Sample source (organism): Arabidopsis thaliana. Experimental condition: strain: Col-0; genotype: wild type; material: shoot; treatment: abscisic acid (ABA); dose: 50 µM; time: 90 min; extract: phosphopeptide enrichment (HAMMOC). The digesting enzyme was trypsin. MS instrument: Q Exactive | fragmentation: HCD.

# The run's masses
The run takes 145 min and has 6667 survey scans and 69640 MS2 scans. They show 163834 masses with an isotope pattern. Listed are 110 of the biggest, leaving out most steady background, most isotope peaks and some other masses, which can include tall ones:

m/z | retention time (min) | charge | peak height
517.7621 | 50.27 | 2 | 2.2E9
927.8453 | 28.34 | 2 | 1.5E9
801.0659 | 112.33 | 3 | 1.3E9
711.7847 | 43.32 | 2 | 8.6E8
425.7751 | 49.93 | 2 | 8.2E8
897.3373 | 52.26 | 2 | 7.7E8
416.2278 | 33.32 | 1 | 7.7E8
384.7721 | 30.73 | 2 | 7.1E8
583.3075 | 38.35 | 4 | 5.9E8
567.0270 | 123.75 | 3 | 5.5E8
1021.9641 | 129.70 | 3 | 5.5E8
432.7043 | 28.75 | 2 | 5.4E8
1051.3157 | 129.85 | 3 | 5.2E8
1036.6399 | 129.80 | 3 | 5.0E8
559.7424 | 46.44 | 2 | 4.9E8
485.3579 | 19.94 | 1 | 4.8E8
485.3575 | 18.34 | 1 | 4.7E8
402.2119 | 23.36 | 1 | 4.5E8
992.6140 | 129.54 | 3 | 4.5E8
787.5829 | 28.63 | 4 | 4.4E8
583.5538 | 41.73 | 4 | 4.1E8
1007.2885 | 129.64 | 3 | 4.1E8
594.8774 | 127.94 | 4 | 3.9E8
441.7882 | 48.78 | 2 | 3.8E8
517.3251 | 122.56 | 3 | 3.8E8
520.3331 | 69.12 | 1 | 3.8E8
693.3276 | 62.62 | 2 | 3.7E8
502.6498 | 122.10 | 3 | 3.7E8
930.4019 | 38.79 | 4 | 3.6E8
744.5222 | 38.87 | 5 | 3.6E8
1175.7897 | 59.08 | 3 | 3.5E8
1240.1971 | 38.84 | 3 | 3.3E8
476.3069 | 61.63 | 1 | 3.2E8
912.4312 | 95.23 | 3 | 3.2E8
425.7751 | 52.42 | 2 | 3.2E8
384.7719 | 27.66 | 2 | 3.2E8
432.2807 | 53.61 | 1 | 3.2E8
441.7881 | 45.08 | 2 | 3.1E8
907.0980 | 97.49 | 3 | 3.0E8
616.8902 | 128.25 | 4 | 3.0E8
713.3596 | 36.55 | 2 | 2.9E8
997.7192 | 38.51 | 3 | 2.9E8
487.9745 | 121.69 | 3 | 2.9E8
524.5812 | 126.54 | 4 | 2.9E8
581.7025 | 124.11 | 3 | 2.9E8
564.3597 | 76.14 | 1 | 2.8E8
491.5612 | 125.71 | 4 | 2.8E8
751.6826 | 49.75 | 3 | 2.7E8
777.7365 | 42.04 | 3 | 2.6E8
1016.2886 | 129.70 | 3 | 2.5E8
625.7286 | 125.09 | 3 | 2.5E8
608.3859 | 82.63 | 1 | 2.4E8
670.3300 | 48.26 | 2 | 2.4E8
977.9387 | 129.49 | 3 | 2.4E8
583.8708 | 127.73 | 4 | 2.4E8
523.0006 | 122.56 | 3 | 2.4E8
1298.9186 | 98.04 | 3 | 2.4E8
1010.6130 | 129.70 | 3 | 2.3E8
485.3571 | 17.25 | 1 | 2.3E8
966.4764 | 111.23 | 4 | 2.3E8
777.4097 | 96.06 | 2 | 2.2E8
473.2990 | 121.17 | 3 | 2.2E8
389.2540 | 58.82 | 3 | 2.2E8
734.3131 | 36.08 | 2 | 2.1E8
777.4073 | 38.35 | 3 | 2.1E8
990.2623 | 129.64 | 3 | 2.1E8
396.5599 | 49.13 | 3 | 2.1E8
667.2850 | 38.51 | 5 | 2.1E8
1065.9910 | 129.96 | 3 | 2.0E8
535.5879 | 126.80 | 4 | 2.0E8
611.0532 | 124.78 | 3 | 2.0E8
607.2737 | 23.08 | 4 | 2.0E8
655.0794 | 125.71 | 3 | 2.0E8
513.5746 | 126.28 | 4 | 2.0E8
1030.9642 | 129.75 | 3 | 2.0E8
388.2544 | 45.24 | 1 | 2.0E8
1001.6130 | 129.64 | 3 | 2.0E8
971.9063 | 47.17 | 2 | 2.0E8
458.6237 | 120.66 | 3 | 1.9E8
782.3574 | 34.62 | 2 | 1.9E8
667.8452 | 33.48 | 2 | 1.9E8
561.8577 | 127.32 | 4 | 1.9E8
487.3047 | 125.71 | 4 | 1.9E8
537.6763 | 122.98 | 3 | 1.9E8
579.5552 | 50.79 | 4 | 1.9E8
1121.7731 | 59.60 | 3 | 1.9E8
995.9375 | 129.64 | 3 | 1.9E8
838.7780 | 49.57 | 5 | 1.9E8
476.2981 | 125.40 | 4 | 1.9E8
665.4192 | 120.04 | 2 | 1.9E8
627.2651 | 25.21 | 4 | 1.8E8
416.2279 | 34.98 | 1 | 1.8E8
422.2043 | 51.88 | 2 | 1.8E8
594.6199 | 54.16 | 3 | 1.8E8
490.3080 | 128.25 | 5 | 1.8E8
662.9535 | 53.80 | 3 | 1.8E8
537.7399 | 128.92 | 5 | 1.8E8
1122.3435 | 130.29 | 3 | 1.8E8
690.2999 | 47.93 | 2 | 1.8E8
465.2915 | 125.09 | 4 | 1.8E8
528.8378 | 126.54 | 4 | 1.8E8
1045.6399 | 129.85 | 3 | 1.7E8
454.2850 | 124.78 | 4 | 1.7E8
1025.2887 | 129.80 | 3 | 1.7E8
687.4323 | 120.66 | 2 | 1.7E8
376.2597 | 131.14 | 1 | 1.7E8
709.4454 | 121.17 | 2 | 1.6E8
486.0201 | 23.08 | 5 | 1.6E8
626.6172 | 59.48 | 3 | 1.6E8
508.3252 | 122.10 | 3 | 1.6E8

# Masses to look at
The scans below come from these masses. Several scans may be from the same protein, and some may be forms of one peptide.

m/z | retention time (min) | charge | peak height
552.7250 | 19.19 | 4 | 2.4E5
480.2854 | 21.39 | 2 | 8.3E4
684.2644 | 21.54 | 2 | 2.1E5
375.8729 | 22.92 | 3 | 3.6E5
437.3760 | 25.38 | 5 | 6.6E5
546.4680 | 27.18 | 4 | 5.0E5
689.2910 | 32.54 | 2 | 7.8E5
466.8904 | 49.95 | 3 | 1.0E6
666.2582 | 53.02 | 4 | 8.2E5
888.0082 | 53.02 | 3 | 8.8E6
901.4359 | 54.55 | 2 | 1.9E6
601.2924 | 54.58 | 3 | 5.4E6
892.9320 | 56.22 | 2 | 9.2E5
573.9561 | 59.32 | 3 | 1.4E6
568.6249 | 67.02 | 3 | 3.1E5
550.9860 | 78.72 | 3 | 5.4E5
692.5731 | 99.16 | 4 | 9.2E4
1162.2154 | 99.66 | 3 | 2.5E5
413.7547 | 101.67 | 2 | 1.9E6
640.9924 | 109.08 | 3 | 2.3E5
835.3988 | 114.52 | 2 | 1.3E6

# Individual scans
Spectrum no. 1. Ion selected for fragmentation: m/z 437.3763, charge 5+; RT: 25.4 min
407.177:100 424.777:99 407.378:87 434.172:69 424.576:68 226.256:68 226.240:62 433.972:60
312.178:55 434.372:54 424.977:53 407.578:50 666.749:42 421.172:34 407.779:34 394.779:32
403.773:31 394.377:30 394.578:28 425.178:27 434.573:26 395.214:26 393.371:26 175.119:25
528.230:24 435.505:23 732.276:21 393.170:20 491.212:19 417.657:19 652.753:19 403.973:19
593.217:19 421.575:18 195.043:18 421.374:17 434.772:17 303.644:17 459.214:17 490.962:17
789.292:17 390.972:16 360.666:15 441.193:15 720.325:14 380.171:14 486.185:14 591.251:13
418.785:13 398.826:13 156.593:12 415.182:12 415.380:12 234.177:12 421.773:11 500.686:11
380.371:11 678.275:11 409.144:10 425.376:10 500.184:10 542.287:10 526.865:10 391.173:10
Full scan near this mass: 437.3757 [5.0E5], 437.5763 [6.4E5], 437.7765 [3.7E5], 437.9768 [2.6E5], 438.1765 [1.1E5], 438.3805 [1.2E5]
Likeliest peptide: C(triox)AHHNNHHEGFMNFM(ox)HR (favoured, 75%)
From: Catalase-3 (CAT3, Q42547) (or a close relative), if the peptide is right
Identified fragments: 156.593 -> y2^2+, 175.119 -> y1, 195.043 -> a2, 303.644 -> y4^2+, 312.178 -> y2, 360.666 -> y5^2+, 395.214 -> y3-CH4SO, 407.177 -> y16^5+, 407.378 -> y16^5+ isotope, 407.578 -> y16^5+ 2nd isotope, 407.779 -> y16^5+ 3rd isotope, 424.576 -> p-CH4SO^5+, 424.777 -> p-CH4SO^5+ isotope, 424.977 -> p-CH4SO^5+ 2nd isotope, 425.178 -> p-CH4SO^5+ 3rd isotope, 433.972 -> p-NH3^5+, 434.172 -> p-NH3^5+ isotope, 434.372 -> p-NH3^5+ 2nd isotope, 434.573 -> p-NH3^5+ 3rd isotope, 441.193 -> y10^3+, 459.214 -> y3, 491.212 -> y7-NH3^2+, 500.184 -> b8^2+, 500.686 -> b8^2+ isotope, 528.230 -> y8^2+, 542.287 -> y4-CH4SO, 593.217 -> b10^2+, 666.749 -> b11^2+, 720.325 -> y5, 732.276 -> b12^2+, 789.292 -> b13^2+

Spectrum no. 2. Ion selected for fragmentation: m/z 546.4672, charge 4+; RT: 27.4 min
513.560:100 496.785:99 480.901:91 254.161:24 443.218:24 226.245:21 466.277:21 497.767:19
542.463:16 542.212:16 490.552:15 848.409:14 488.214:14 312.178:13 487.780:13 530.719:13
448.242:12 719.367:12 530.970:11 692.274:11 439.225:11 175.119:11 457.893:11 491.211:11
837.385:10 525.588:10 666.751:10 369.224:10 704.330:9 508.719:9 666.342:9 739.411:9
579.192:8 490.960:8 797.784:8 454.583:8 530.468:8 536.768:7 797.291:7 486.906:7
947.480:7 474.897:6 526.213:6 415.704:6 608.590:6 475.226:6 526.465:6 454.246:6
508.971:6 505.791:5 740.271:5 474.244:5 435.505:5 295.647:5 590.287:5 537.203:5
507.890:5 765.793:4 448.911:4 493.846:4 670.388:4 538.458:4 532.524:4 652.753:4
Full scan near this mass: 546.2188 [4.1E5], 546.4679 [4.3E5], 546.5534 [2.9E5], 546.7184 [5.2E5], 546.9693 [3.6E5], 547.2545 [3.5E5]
Likeliest peptide: C(triox)AHHNNHHEGFM(ox)NFMHR (outside chance, 30%)
From: Catalase-3 (CAT3, Q42547) (or a close relative), if the peptide is right
Identified fragments: 175.119 -> y1, 295.647 -> y4^2+, 312.178 -> y2, 443.218 -> y3, 490.960 -> y15^4+, 491.211 -> y7-NH3^2+, 493.846 -> b12^3+, 508.719 -> y16^4+, 508.971 -> y16^4+ isotope, 530.468 -> p-CH4SO^4+, 530.719 -> p-CH4SO^4+ isotope, 530.970 -> p-CH4SO^4+ 2nd isotope, 542.212 -> p-NH3^4+, 542.463 -> p-NH3^4+ isotope, 590.287 -> y4, 608.590 -> y14^3+, 666.751 -> b11^2+, 704.330 -> y5, 740.271 -> b12^2+, 797.291 -> b13^2+

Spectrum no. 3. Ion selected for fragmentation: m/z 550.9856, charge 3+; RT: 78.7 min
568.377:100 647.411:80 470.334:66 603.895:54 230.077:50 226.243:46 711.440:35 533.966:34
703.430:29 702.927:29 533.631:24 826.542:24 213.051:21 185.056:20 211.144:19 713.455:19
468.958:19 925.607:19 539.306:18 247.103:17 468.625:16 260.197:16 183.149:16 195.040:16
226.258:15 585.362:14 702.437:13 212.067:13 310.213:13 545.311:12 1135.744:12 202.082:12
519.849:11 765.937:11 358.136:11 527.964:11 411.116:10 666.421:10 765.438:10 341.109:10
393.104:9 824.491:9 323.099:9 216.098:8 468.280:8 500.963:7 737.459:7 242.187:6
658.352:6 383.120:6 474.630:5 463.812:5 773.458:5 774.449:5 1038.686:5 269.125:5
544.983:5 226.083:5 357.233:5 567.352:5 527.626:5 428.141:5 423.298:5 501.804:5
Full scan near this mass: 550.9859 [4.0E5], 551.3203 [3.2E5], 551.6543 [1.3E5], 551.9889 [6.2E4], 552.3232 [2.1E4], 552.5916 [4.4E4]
Likeliest peptide: DNQSAPLVIKDPIIK (secure, 99%)
From: CRS1 / YhbY (CRM) domain-containing protein (EMB1865, Q9LS51)
Identified fragments: 183.149 -> internal PL-CO, 202.082 -> a2, 211.144 -> internal PL, 212.067 -> b2-H2O, 213.051 -> b2-NH3, 216.098 -> internal QS, 230.077 -> b2, 242.187 -> y2-H2O, 260.197 -> y2, 310.213 -> internal PLV, 341.109 -> b3-NH3, 357.233 -> y6^2+, 358.136 -> b3, 423.298 -> internal PLVI, 428.141 -> b4-NH3, 470.334 -> y4, 474.630 -> y13^3+, 519.849 -> y9^2+, 544.983 -> p-H2O^3+, 545.311 -> p-NH3^3+, 567.352 -> y5-H2O, 568.377 -> y10^2+, 585.362 -> y5, 603.895 -> y11^2+, 647.411 -> y12^2+, 666.421 -> internal PLVIKD, 702.437 -> y13-H2O^2+, 702.927 -> y13-NH3^2+, 703.430 -> y13-NH3^2+ isotope, 711.440 -> y13^2+, 713.455 -> y6, 826.542 -> y7, 925.607 -> y8, 1038.686 -> y9, 1135.744 -> y10

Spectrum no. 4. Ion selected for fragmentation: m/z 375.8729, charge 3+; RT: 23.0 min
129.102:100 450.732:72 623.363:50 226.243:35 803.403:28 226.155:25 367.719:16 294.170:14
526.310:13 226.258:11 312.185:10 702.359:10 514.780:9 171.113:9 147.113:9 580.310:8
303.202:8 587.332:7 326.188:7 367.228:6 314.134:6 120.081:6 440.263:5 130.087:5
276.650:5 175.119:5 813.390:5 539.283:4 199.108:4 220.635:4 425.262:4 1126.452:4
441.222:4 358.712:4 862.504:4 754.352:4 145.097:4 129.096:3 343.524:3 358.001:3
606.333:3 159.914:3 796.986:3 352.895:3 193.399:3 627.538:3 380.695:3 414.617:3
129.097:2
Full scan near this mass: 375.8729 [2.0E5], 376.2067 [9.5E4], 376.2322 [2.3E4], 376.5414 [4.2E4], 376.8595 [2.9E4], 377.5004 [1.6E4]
Likeliest peptide: PKPTDFHGVK (secure, 99%)
From: Protein BCCIP homolog (At2g44510, O64885)
Identified fragments: 120.081 -> imm. F, 129.102 -> y1-H2O, 130.087 -> y1-NH3, 147.113 -> y1, 220.635 -> y4^2+, 226.155 -> b2, 294.170 -> y5^2+, 303.202 -> y3, 314.134 -> internal PTD, 343.524 -> y9^3+, 440.263 -> y4, 441.222 -> internal FHGV, 450.732 -> y8^2+, 514.780 -> y9^2+, 539.283 -> b5, 587.332 -> y5, 702.359 -> y6, 803.403 -> y7

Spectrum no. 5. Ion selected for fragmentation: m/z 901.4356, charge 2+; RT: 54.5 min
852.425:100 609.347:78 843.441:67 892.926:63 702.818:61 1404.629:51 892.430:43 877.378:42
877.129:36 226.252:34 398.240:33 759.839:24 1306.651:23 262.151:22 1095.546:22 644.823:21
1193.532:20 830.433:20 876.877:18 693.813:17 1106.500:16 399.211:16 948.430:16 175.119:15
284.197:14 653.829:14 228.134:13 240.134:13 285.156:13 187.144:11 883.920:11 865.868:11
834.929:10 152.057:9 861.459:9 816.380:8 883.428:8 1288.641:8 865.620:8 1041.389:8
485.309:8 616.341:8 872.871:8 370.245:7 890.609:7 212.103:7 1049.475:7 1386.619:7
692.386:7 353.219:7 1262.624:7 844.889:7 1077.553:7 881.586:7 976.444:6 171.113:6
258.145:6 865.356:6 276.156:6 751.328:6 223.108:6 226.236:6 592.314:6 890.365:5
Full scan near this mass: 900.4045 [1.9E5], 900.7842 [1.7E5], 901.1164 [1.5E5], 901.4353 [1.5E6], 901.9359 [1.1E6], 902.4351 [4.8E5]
Likeliest peptide: LGLNPNSGTGTT(ph)PLHSR (secure, 98%)
From: LRR receptor-like serine/threonine-protein kinase IOS1 (IOS1, Q9C8I6)
Identified fragments: 171.113 -> b2, 175.119 -> y1, 212.103 -> internal NP, 228.134 -> internal LN, 262.151 -> y2, 284.197 -> b3, 285.156 -> internal GLN, 370.245 -> a4, 398.240 -> b4, 399.211 -> y3, 592.314 -> b6-NH3, 653.829 -> y13-H3PO4^2+, 692.386 -> y6-H3PO4, 693.813 -> y13-H2O^2+, 702.818 -> y13^2+, 751.328 -> y14-NH3^2+, 759.839 -> y14^2+, 816.380 -> y15^2+, 844.889 -> y16^2+, 892.430 -> p-H2O^2+, 892.926 -> p-NH3^2+, 948.430 -> y8, 1049.475 -> y9, 1095.546 -> b12-H3PO4, 1106.500 -> y10, 1193.532 -> b12, 1306.651 -> y13-H3PO4, 1404.629 -> y13

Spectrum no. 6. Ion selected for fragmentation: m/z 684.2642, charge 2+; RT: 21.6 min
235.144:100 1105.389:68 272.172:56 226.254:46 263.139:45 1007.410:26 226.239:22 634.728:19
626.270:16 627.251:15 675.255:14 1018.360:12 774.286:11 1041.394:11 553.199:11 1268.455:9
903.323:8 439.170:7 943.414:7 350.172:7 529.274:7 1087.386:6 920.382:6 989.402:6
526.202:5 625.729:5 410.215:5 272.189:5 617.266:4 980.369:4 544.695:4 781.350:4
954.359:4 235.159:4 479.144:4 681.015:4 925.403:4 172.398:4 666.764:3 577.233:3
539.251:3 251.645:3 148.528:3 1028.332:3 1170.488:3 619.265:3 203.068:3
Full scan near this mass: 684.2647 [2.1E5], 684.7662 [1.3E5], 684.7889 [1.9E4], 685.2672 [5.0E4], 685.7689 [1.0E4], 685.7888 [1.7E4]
Likeliest peptide: VYSDEM(ox)TSS(ph)PR (secure, 99%)
From: Probable membrane-associated kinase regulator 6 (MAKR6, Q84JK8)
Identified fragments: 203.068 -> internal SD, 235.144 -> a2, 263.139 -> b2, 272.172 -> y2, 350.172 -> b3, 439.170 -> y3, 479.144 -> internal SDEM(ox), 526.202 -> y4, 529.274 -> y5-H3PO4, 553.199 -> y9^2+, 625.729 -> y10-H2O^2+, 627.251 -> y5, 634.728 -> y10^2+, 675.255 -> p-H2O^2+, 774.286 -> y6, 903.323 -> y7, 920.382 -> y8-H3PO4, 954.359 -> y8-CH4SO, 1007.410 -> y9-H3PO4, 1018.360 -> y8, 1041.394 -> y9-CH4SO, 1087.386 -> y9-H2O, 1105.389 -> y9, 1268.455 -> y10

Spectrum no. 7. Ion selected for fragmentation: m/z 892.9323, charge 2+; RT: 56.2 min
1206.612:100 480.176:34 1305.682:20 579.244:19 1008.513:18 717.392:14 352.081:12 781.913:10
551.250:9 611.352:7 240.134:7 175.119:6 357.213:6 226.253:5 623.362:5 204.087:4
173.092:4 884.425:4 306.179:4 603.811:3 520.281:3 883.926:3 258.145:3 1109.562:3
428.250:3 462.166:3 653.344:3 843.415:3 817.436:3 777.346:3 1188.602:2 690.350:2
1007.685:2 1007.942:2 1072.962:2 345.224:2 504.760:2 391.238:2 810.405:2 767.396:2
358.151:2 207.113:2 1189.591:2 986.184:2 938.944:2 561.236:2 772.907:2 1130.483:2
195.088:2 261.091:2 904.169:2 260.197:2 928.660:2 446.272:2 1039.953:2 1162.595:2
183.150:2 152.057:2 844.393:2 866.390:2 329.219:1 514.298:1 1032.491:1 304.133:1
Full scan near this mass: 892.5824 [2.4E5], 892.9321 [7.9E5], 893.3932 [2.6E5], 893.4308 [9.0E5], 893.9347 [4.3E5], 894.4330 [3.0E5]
Likeliest peptide: C(triox)AEKVPTPTNSYTGIR (probable, 90%)
From: Catalase-3 (CAT3, Q42547)
Identified fragments: 175.119 -> y1, 240.134 -> internal EK-H2O, 258.145 -> internal EK, 345.224 -> y3, 352.081 -> b3, 357.213 -> internal EKV, 428.250 -> internal AEKV, 446.272 -> y4, 462.166 -> b4-H2O, 480.176 -> b4, 504.760 -> y9^2+, 551.250 -> a5, 561.236 -> b5-H2O, 579.244 -> b5, 603.811 -> y11^2+, 653.344 -> y12^2+, 717.392 -> y13^2+, 772.907 -> y14-H2O^2+, 777.346 -> b7, 781.913 -> y14^2+, 810.405 -> y7, 817.436 -> y15^2+, 883.926 -> p-H2O^2+, 884.425 -> p-H2O^2+ isotope, 1008.513 -> y9, 1109.562 -> y10, 1188.602 -> y11-H2O, 1189.591 -> y11-NH3, 1206.612 -> y11, 1305.682 -> y12

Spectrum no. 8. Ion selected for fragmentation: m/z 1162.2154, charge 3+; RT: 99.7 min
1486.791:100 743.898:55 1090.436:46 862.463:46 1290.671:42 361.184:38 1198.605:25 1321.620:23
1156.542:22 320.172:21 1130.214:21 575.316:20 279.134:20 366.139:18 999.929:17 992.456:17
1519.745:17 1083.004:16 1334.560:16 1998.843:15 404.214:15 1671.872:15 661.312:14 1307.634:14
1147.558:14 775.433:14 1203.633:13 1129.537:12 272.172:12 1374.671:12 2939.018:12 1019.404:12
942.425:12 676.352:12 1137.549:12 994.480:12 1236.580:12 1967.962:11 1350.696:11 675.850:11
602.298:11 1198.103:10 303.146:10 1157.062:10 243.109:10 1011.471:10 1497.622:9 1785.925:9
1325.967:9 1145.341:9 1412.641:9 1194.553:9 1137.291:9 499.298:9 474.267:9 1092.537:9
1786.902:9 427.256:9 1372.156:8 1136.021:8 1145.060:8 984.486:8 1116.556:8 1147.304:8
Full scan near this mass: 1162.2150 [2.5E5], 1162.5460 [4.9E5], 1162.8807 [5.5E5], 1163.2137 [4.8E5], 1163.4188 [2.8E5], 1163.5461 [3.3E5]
Likeliest peptide: YRPSS(ph)AYNAPFYTTNGGAPVSNNISSLTIGER (uncertain, 55%); or YRPS(ph)SAYNAPFYTTNGGAPVSNNISSLTIGER (uncertain, 45%)
These differ only in where the modification sits.
From: Catalase-3 (CAT3, Q42547)
Identified fragments, assuming the first: 303.146 -> b2-NH3, 320.172 -> b2, 361.184 -> y3, 474.267 -> y4, 575.316 -> y5, 743.898 -> y14^2+, 775.433 -> y7, 862.463 -> y8, 992.456 -> b9-H3PO4, 999.929 -> b18^2+, 1019.404 -> b8, 1090.436 -> b9, 1156.542 -> p-NH3^3+, 1198.103 -> y23^2+, 1198.605 -> y23^2+ isotope, 1203.633 -> y11, 1236.580 -> b11-H3PO4, 1290.671 -> y12, 1334.560 -> b11, 1486.791 -> y14, 1497.622 -> b12, 1671.872 -> y17, 1785.925 -> y18, 1998.843 -> b18

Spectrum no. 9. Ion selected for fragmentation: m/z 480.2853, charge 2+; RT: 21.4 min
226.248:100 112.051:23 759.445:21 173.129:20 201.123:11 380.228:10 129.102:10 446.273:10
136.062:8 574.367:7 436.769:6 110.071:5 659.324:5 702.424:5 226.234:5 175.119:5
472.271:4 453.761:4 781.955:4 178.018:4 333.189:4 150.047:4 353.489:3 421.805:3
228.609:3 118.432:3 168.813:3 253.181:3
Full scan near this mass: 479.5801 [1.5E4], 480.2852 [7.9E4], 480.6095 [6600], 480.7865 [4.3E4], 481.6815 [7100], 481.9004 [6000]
Likeliest peptide: SLGQKLASR (secure, 99%)
From: Catalase-3 (CAT3, Q42547) (or a close relative)
Identified fragments: 173.129 -> a2, 175.119 -> y1, 201.123 -> b2, 333.189 -> y3, 380.228 -> y7^2+, 436.769 -> y8^2+, 446.273 -> y4, 574.367 -> y5, 702.424 -> y6, 759.445 -> y7

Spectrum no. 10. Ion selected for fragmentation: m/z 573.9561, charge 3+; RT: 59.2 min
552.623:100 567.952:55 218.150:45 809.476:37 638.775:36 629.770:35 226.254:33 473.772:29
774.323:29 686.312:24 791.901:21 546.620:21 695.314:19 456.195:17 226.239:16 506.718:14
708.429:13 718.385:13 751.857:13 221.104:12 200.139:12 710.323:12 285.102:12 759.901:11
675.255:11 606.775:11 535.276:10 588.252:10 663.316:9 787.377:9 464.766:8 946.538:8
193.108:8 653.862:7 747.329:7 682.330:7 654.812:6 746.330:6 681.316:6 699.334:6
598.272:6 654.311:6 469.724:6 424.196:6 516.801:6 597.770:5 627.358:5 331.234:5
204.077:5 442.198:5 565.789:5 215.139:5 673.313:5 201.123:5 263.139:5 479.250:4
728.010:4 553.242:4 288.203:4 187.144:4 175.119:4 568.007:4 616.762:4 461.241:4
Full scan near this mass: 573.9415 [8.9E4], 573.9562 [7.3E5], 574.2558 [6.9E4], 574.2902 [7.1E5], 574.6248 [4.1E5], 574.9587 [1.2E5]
Likeliest peptide: HM(ox)EGFGVHTYTLIAK (secure, 99%)
From: Catalase-3 (CAT3, Q42547)
Identified fragments: 187.144 -> internal TL-CO, 200.139 -> y2-H2O, 201.123 -> y2-NH3, 215.139 -> internal TL, 218.150 -> y2, 221.104 -> b2-CH4SO, 285.102 -> b2, 331.234 -> y3, 456.195 -> b8^2+, 464.766 -> y8-H2O^2+, 473.772 -> y8^2+, 479.250 -> internal TYTL, 506.718 -> b9^2+, 552.623 -> p-CH4SO^3+, 567.952 -> p-H2O^3+, 588.252 -> b10^2+, 629.770 -> b11-H2O^2+, 638.775 -> b11^2+, 653.862 -> y12^2+, 675.255 -> b6, 686.312 -> b12-H2O^2+, 695.314 -> b12^2+, 708.429 -> y6, 710.323 -> b7-CH4SO, 718.385 -> y13^2+, 746.330 -> a7, 751.857 -> b13^2+, 759.901 -> y14-CH4SO^2+, 774.323 -> b7, 787.377 -> b14^2+, 791.901 -> y14^2+, 809.476 -> y7, 946.538 -> y8

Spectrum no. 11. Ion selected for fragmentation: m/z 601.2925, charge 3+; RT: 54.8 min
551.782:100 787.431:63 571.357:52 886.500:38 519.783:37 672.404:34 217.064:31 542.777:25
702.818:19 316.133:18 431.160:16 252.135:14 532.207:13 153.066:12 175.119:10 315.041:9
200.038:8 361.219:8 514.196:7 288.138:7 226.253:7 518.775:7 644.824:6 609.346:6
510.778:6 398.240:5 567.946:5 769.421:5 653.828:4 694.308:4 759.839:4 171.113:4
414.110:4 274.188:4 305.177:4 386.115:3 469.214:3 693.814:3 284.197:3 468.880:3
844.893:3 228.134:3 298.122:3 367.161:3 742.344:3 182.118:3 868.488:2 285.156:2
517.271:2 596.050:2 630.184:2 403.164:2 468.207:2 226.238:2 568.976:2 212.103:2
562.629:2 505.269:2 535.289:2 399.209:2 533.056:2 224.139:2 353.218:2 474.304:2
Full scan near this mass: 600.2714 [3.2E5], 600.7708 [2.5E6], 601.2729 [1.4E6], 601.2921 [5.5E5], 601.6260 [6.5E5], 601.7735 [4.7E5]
Likeliest peptide: LGLNPNSGTGTT(ph)PLHSR (uncertain, 45%); or LGLNPNS(ph)GTGTTPLHSR (outside chance, 20%); or LGLNPNSGTGT(ph)TPLHSR (outside chance, 10%); or LGLNPNSGT(ph)GTTPLHSR (outside chance, 10%)
These differ only in where the modification sits.
From: LRR receptor-like serine/threonine-protein kinase IOS1 (IOS1, Q9C8I6)
Identified fragments, assuming the first: 171.113 -> b2, 175.119 -> y1, 284.197 -> b3, 305.177 -> y5^2+, 398.240 -> b4, 399.209 -> y3, 653.828 -> y13-H3PO4^2+, 693.814 -> y13-H2O^2+, 694.308 -> y13-NH3^2+, 702.818 -> y13^2+, 759.839 -> y14^2+, 844.893 -> y16^2+

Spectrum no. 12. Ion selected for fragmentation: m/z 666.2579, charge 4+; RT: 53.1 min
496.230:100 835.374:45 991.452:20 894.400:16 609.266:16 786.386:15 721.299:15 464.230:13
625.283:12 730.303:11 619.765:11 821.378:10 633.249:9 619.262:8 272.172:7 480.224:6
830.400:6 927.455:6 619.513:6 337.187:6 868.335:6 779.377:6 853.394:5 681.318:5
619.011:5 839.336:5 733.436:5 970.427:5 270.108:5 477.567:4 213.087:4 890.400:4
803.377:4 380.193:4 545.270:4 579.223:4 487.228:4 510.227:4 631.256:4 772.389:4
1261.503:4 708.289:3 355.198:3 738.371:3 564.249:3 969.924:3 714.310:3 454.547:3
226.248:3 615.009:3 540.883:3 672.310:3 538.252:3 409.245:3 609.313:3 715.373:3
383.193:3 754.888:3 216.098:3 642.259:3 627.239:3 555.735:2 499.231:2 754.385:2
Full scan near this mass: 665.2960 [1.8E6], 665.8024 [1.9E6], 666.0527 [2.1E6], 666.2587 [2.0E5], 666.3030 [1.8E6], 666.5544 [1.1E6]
Likeliest peptide: RDLSHPEDC(cam)QC(cam)S(ph)DEDISFDEK (probable, 90%)
From: Protein BCCIP homolog (At2g44510, O64885)
Identified fragments: 538.252 -> y4, 555.735 -> b9^2+, 609.313 -> b5, 619.765 -> b10^2+, 625.283 -> y5, 738.371 -> y6, 853.394 -> y7

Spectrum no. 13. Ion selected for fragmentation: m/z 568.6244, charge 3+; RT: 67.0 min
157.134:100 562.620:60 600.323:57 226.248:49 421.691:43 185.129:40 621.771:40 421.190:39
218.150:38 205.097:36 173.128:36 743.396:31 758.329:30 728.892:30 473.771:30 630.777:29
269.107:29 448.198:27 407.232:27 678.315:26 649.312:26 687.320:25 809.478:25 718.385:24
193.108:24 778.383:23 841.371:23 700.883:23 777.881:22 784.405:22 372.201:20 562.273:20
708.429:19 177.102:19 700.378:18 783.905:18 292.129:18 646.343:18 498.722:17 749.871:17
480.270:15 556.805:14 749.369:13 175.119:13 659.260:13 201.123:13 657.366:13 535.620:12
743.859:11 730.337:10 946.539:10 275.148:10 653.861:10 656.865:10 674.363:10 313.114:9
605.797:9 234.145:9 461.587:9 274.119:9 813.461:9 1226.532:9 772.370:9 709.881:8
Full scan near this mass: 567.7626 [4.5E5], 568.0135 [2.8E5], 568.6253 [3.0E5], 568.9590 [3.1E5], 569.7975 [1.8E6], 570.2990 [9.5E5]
Compared with scan 10, this peptide measures about 16.00 Da lighter. The peaks in common include scan 10's y2, y6, y7, y8, y8^2+, y12^2+ and y13^2+. Shifted by that mass, divided by the ion's charge: that scan's b2 to 269.107, b6 to 659.260, b7 to 758.329, b8^2+ to 448.198, b9^2+ to 498.722.
Likeliest peptide: HMEGFGVHTYTLIAK (secure, 99%)
From: Catalase-3 (CAT3, Q42547)
Identified fragments: 201.123 -> y2-NH3, 218.150 -> y2, 269.107 -> b2, 448.198 -> b8^2+, 473.771 -> y8^2+, 498.722 -> b9^2+, 562.620 -> p-H2O^3+, 621.771 -> b11-H2O^2+, 630.777 -> b11^2+, 653.861 -> y12^2+, 659.260 -> b6, 678.315 -> b12-H2O^2+, 687.320 -> b12^2+, 708.429 -> y6, 718.385 -> y13^2+, 730.337 -> a7, 743.859 -> b13^2+, 758.329 -> b7, 783.905 -> y14^2+, 784.405 -> y14^2+ isotope, 809.478 -> y7, 946.539 -> y8

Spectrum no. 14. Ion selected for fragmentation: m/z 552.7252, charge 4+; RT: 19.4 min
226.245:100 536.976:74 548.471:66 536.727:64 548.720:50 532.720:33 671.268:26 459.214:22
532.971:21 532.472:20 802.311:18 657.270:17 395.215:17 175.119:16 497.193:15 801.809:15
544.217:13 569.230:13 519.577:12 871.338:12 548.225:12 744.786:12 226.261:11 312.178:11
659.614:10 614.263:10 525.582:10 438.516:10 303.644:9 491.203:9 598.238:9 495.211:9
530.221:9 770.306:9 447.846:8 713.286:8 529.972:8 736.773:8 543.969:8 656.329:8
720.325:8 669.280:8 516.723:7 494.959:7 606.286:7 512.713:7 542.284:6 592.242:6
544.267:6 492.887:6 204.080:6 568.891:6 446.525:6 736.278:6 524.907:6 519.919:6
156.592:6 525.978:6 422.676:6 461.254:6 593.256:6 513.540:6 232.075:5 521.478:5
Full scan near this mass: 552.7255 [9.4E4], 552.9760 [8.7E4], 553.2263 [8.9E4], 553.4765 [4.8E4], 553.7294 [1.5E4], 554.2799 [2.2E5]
Likeliest peptide: C(cam)AHHNNHHEGFM(ox)NFM(ox)HR (secure, 99%)
From: Catalase-3 (CAT3, Q42547) (or a close relative)
Identified fragments: 156.592 -> y2^2+, 175.119 -> y1, 204.080 -> a2, 232.075 -> b2, 303.644 -> y4^2+, 312.178 -> y2, 395.215 -> y3-CH4SO, 446.525 -> y10^3+, 447.846 -> b11^3+, 459.214 -> y3, 494.959 -> y15^4+, 495.211 -> y15^4+ isotope, 530.221 -> y12^3+, 536.727 -> p-CH4SO^4+, 536.976 -> p-CH4SO^4+ isotope, 542.284 -> y4-CH4SO, 548.225 -> p-H2O^4+, 548.471 -> p-NH3^4+, 548.720 -> p-NH3^4+ isotope, 569.230 -> b9^2+, 592.242 -> y9-NH3^2+, 606.286 -> y4, 656.329 -> y5-CH4SO, 659.614 -> y15^3+, 669.280 -> y10^2+, 671.268 -> b11^2+, 720.325 -> y5, 736.278 -> b12-NH3^2+, 736.773 -> b12-NH3^2+ isotope, 744.786 -> b12^2+, 801.809 -> b13^2+, 802.311 -> b13^2+ isotope, 871.338 -> b7

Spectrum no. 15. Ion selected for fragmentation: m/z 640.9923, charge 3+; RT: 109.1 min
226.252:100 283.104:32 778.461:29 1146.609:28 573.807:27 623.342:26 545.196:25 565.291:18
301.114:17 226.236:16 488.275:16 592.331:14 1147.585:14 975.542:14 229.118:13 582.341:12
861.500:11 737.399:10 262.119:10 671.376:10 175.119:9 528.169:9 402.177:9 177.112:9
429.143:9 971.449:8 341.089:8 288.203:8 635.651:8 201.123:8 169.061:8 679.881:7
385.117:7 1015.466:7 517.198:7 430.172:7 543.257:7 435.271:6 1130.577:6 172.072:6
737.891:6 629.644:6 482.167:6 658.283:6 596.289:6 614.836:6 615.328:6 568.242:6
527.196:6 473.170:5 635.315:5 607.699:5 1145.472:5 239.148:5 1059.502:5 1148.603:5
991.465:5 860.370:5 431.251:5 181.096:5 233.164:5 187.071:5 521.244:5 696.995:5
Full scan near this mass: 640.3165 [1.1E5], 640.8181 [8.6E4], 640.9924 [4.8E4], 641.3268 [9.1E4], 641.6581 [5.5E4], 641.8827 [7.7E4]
Likeliest peptide: EGNFDLVGNNT(-h2o)PVFFIR (probable, 90%)
From: Catalase-3 (CAT3, Q42547)
Identified fragments: 169.061 -> b2-H2O, 172.072 -> internal GN, 175.119 -> y1, 181.096 -> internal T(-h2o)P, 187.071 -> b2, 201.123 -> internal DL-CO, 229.118 -> internal DL, 262.119 -> internal NF, 283.104 -> b3-H2O, 288.203 -> y2, 301.114 -> b3, 430.172 -> b4-H2O, 431.251 -> y7^2+, 435.271 -> y3, 488.275 -> y8^2+, 545.196 -> b5-H2O, 565.291 -> y10-NH3^2+, 573.807 -> y10^2+, 582.341 -> y4, 623.342 -> y11^2+, 635.315 -> p-NH3^3+, 635.651 -> p-NH3^3+ isotope, 658.283 -> b6-H2O, 671.376 -> y12-NH3^2+, 679.881 -> y12^2+, 737.399 -> y13^2+, 778.461 -> y6, 861.500 -> y7, 975.542 -> y8, 1146.609 -> y10

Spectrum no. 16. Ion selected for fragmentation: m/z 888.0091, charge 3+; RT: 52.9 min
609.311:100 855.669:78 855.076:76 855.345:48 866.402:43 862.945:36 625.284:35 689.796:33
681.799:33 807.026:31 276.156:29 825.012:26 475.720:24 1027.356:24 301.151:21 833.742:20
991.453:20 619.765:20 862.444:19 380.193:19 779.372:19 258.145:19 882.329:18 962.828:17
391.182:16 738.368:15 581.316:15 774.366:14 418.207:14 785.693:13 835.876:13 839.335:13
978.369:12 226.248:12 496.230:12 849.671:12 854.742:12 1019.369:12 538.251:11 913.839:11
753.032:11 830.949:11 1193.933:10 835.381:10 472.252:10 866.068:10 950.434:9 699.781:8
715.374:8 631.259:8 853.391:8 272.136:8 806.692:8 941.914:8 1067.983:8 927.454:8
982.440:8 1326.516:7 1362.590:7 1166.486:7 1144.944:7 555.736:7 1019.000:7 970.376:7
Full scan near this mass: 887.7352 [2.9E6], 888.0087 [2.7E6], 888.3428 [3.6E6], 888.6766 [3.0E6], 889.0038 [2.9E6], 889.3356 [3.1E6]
The same neutral mass as scan 12, at another charge and at about the same time. Shared peaks include scan 12's b5, b9^2+, b10^2+, y4, y5, y6 and y7.
Likeliest peptide: RDLSHPEDC(cam)QC(cam)S(ph)DEDISFDEK (secure, 99%)
From: Protein BCCIP homolog (At2g44510, O64885)
Identified fragments: 258.145 -> y2-H2O, 272.136 -> b2, 276.156 -> y2, 391.182 -> y3, 418.207 -> b7^2+, 472.252 -> b4, 475.720 -> b8^2+, 538.251 -> y4, 555.736 -> b9^2+, 581.316 -> a5, 609.311 -> b5, 619.765 -> b10^2+, 625.284 -> y5, 699.781 -> b11^2+, 738.368 -> y6, 835.381 -> y7-H2O, 853.391 -> y7, 855.345 -> p-H3PO4^3+, 882.329 -> p-NH3^3+, 913.839 -> b15-H3PO4^2+, 950.434 -> b8, 962.828 -> b15^2+, 970.376 -> b16-H3PO4^2+, 978.369 -> y16-H3PO4^2+, 982.440 -> y8, 1019.369 -> b16^2+, 1027.356 -> y16^2+, 1144.944 -> b19-H3PO4^2+, 1166.486 -> y10-H3PO4, 1193.933 -> b19^2+, 1326.516 -> y11-H3PO4

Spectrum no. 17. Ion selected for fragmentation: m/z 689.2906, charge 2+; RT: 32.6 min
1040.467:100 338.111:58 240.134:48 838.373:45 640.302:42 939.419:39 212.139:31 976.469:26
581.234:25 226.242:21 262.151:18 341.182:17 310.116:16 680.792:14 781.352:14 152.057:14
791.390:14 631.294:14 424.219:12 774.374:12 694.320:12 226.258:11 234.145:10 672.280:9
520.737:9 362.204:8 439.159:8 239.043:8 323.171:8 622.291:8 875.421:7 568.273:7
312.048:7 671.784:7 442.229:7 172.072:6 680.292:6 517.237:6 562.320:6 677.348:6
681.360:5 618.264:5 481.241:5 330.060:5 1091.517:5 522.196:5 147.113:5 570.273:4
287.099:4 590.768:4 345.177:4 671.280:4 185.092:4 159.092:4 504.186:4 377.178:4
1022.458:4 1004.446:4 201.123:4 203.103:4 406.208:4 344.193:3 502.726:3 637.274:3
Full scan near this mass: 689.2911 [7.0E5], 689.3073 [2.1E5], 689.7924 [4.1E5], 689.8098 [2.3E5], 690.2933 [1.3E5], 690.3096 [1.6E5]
Likeliest peptide: S(ph)AVTTGSIGM(ox)DSR (secure, 99%)
From: Probable membrane-associated kinase regulator 6 (MAKR6, Q84JK8)
Identified fragments: 185.092 -> internal TT-H2O, 201.123 -> internal VT, 203.103 -> internal TT, 239.043 -> b2, 240.134 -> b3-H3PO4, 262.151 -> y2, 310.116 -> a3, 338.111 -> b3, 341.182 -> b4-H3PO4, 377.178 -> y3, 439.159 -> b4, 442.229 -> b5-H3PO4, 517.237 -> y5-CH4SO, 520.737 -> y10^2+, 522.196 -> b5-H2O, 570.273 -> y11^2+, 581.234 -> y5, 640.302 -> p-H3PO4^2+, 694.320 -> y6, 774.374 -> y8-CH4SO, 781.352 -> y7, 838.373 -> y8, 875.421 -> y9-CH4SO, 939.419 -> y9, 976.469 -> y10-CH4SO, 1022.458 -> y10-H2O, 1040.467 -> y10

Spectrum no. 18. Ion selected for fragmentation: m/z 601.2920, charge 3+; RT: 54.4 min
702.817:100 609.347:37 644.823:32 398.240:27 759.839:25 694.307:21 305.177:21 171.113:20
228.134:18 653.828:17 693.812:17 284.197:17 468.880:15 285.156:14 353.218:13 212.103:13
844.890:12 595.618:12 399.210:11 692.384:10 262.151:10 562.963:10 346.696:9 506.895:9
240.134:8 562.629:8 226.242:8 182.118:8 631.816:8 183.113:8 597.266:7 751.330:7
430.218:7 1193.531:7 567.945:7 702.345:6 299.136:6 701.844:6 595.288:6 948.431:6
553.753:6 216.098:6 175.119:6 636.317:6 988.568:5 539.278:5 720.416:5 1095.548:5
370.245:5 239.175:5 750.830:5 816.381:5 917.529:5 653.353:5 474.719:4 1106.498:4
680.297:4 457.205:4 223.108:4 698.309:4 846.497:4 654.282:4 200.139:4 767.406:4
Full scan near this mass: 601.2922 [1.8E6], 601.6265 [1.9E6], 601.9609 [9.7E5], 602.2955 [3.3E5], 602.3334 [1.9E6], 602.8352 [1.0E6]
The same neutral mass as scan 5, in a different charge state and at about the same time. The peaks in common include scan 5's y2, y3, y8, y10, y13^2+, y14^2+, y15^2+ and y16^2+.
Likeliest peptide: LGLNPNSGTGTT(ph)PLHSR (secure, 98%)
From: LRR receptor-like serine/threonine-protein kinase IOS1 (IOS1, Q9C8I6)
Identified fragments: 171.113 -> b2, 175.119 -> y1, 200.139 -> internal LN-CO, 212.103 -> internal NP, 216.098 -> internal GTG, 228.134 -> internal LN, 262.151 -> y2, 284.197 -> b3, 285.156 -> internal GLN, 299.136 -> internal PNS, 305.177 -> y5^2+, 346.696 -> y6-H3PO4^2+, 370.245 -> a4, 398.240 -> b4, 399.210 -> y3, 457.205 -> internal PNSGT, 474.719 -> y8^2+, 506.895 -> y14^3+, 553.753 -> y10^2+, 595.288 -> p-H2O^3+, 595.618 -> p-NH3^3+, 597.266 -> y11^2+, 653.828 -> y13-H3PO4^2+, 692.384 -> y6-H3PO4, 693.812 -> y13-H2O^2+, 694.307 -> y13-NH3^2+, 702.817 -> y13^2+, 750.830 -> y14-H2O^2+, 751.330 -> y14-NH3^2+, 759.839 -> y14^2+, 816.381 -> y15^2+, 844.890 -> y16^2+, 948.431 -> y8, 1095.548 -> b12-H3PO4, 1106.498 -> y10, 1193.531 -> b12

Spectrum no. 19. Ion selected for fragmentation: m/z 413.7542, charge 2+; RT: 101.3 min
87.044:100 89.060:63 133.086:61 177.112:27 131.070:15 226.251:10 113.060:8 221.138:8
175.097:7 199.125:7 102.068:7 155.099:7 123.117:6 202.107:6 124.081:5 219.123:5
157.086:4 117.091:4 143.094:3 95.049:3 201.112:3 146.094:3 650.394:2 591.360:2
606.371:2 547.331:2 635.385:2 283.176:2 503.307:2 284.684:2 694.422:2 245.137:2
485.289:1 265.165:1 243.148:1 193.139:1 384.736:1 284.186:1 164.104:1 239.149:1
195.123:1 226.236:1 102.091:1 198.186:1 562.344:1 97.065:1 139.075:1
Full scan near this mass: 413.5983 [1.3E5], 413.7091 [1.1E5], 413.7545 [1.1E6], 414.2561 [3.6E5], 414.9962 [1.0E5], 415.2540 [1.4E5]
Likeliest peptide: unidentified

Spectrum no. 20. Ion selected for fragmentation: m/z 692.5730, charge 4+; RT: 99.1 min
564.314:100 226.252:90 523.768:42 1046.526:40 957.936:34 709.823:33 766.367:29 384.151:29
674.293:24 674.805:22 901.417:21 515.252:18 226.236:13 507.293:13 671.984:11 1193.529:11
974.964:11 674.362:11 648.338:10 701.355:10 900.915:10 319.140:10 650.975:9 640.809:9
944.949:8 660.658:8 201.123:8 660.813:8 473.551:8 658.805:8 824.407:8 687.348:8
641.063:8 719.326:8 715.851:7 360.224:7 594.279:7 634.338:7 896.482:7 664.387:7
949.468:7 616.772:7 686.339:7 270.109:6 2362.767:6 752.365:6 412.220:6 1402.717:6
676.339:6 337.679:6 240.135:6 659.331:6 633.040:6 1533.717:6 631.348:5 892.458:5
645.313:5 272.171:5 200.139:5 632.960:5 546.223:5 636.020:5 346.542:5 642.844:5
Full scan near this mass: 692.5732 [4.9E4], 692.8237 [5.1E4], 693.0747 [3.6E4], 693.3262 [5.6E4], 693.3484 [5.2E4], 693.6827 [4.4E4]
Likeliest peptide: not identified

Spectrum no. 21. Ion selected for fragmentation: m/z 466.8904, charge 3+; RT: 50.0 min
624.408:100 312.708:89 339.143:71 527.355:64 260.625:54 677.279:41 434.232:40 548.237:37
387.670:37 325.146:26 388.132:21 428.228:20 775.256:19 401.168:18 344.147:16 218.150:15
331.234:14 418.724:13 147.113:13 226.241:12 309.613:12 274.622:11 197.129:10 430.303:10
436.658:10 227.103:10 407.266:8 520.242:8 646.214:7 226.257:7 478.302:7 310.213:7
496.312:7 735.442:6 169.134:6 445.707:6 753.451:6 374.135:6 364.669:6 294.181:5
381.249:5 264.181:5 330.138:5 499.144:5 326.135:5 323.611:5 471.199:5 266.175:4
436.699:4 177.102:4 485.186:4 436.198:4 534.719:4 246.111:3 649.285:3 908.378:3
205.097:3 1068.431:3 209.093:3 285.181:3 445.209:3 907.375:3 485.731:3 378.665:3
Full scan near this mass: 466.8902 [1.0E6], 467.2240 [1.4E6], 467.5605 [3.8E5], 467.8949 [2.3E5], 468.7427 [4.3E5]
Likeliest peptide: S(ph)HHGFEPPVIAK (secure, 99%)
From: LRR receptor-like serine/threonine-protein kinase IOS1 (IOS1, Q9C8I6)
Identified fragments: 147.113 -> y1, 169.134 -> internal PV-CO, 177.102 -> internal GF-CO, 197.129 -> internal PV, 205.097 -> internal GF, 209.093 -> internal EP-H2O, 218.150 -> y2, 227.103 -> internal EP, 264.181 -> y5^2+, 274.622 -> b5-H3PO4^2+, 294.181 -> internal PPV, 310.213 -> internal PVI, 312.708 -> y6^2+, 323.611 -> b5^2+, 331.234 -> y3, 339.143 -> b6-H3PO4^2+, 344.147 -> b3-H3PO4, 381.249 -> internal PVIA, 387.670 -> b7-H3PO4^2+, 388.132 -> b6^2+, 401.168 -> b4-H3PO4, 407.266 -> internal PPVI, 430.303 -> y4, 434.232 -> p-H3PO4^3+, 436.198 -> b8-H3PO4^2+, 436.658 -> b7^2+, 471.199 -> internal HGFE, 478.302 -> internal PPVIA, 485.186 -> b8^2+, 485.731 -> b9-H3PO4^2+, 499.144 -> b4, 527.355 -> y5, 534.719 -> b9^2+, 548.237 -> b5-H3PO4, 624.408 -> y6, 646.214 -> b5, 677.279 -> b6-H3PO4, 735.442 -> y7-H2O, 753.451 -> y7, 775.256 -> b6, 1068.431 -> b9

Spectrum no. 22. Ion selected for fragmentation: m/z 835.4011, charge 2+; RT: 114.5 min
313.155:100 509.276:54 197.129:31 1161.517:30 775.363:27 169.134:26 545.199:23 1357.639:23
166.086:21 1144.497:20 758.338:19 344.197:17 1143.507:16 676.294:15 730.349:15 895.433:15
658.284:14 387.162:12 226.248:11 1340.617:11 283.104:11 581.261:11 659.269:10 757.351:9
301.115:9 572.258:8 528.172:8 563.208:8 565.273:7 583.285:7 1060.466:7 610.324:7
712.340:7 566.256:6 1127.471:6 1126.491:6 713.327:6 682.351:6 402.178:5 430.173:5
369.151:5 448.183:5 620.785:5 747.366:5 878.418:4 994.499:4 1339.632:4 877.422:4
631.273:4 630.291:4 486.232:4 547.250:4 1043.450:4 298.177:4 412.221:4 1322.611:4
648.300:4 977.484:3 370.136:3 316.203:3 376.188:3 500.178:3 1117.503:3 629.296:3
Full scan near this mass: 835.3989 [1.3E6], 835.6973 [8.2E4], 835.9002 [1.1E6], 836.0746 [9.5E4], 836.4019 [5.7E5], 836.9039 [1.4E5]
Against scan 15, this peptide measures about 251.17 Da lighter. Recurring here: that scan's b3. Shifted by that mass: that scan's y7 to 610.324 (y5 here), y10 to 895.433 (y8 here).
Likeliest peptide: EGNFDLVGNNTPVFF (secure, 99%)
From: Catalase-3 (CAT3, Q42547)
Identified fragments: 166.086 -> y1, 169.134 -> internal PV-CO, 197.129 -> internal PV, 283.104 -> b3-H2O, 298.177 -> internal TPV, 301.115 -> b3, 313.155 -> y2, 344.197 -> internal PVF, 376.188 -> internal FDL, 387.162 -> internal GNNT, 412.221 -> y3, 430.173 -> b4-H2O, 448.183 -> b4, 509.276 -> y4, 545.199 -> b5-H2O, 563.208 -> b5, 610.324 -> y5, 648.300 -> a6, 658.284 -> b6-H2O, 659.269 -> b6-NH3, 676.294 -> b6, 747.366 -> a7, 757.351 -> b7-H2O, 758.338 -> b7-NH3, 775.363 -> b7, 877.422 -> y8-H2O, 878.418 -> y8-H2O isotope, 895.433 -> y8, 994.499 -> y9, 1043.450 -> b10-NH3, 1060.466 -> b10, 1143.507 -> b11-H2O, 1144.497 -> b11-NH3, 1161.517 -> b11, 1339.632 -> b13-H2O, 1340.617 -> b13-NH3, 1357.639 -> b13

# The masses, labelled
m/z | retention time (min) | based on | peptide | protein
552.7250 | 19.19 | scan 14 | C(cam)AHHNNHHEGFM(ox)NFM(ox)HR | CAT3 (or a close relative)
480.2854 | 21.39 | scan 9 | SLGQKLASR | CAT3 (or a close relative)
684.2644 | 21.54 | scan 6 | VYSDEM(ox)TSS(ph)PR | MAKR6
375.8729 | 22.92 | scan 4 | PKPTDFHGVK | At2g44510
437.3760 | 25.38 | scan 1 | C(triox)AHHNNHHEGFMNFM(ox)HR (uncertain) | CAT3 (or a close relative), if the peptide is right
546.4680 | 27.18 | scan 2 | C(triox)AHHNNHHEGFM(ox)NFMHR (only a guess) | CAT3 (or a close relative), if the peptide is right
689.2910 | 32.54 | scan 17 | S(ph)AVTTGSIGM(ox)DSR | MAKR6
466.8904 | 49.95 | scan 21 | S(ph)HHGFEPPVIAK | IOS1
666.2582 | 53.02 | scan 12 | RDLSHPEDC(cam)QC(cam)S(ph)DEDISFDEK | At2g44510
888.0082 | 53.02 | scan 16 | RDLSHPEDC(cam)QC(cam)S(ph)DEDISFDEK | At2g44510
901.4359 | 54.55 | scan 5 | LGLNPNSGTGTT(ph)PLHSR | IOS1
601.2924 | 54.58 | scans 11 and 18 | LGLNPNSGTGTT(ph)PLHSR | IOS1
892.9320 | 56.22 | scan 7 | C(triox)AEKVPTPTNSYTGIR | CAT3
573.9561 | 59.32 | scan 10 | HM(ox)EGFGVHTYTLIAK | CAT3
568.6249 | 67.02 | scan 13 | HMEGFGVHTYTLIAK | CAT3
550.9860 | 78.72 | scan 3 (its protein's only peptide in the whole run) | DNQSAPLVIKDPIIK | CRS1 / YhbY (CRM) domain-containing protein (Q9LS51) (rests on one peptide)
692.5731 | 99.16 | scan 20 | no label | -
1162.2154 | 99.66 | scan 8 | YRPSS(ph)AYNAPFYTTNGGAPVSNNISSLTIGER (site uncertain) | CAT3
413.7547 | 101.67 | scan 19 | no label | -
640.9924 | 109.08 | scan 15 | EGNFDLVGNNT(-h2o)PVFFIR | CAT3
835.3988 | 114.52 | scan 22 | EGNFDLVGNNTPVFF | CAT3

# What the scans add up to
- Scans 4, 12 and 16: 2 peptides of Protein BCCIP homolog (At2g44510, O64885). These scans cover residues 34-54 and 91-100 of its 326 residues.
- Scans 5, 11, 18 and 21: 2 peptides of LRR receptor-like serine/threonine-protein kinase IOS1 (IOS1, Q9C8I6). These scans cover residues 544-572 of its 894 residues.
- Scans 6 and 17: 2 peptides of Probable membrane-associated kinase regulator 6 (MAKR6, Q84JK8). These scans cover residues 170-182 and 193-203 of its 235 residues.
- Scans 7, 8, 9, 10, 13, 14, 15 and 22: 7 peptides of Catalase-3 (CAT3, Q42547). These scans cover residues 6-37, 130-146, 201-215, 370-386, 402-417 and 477-485 of its 492 residues. 2 of the peptides could also come from a close relative. Scans 1 and 2 may belong here too.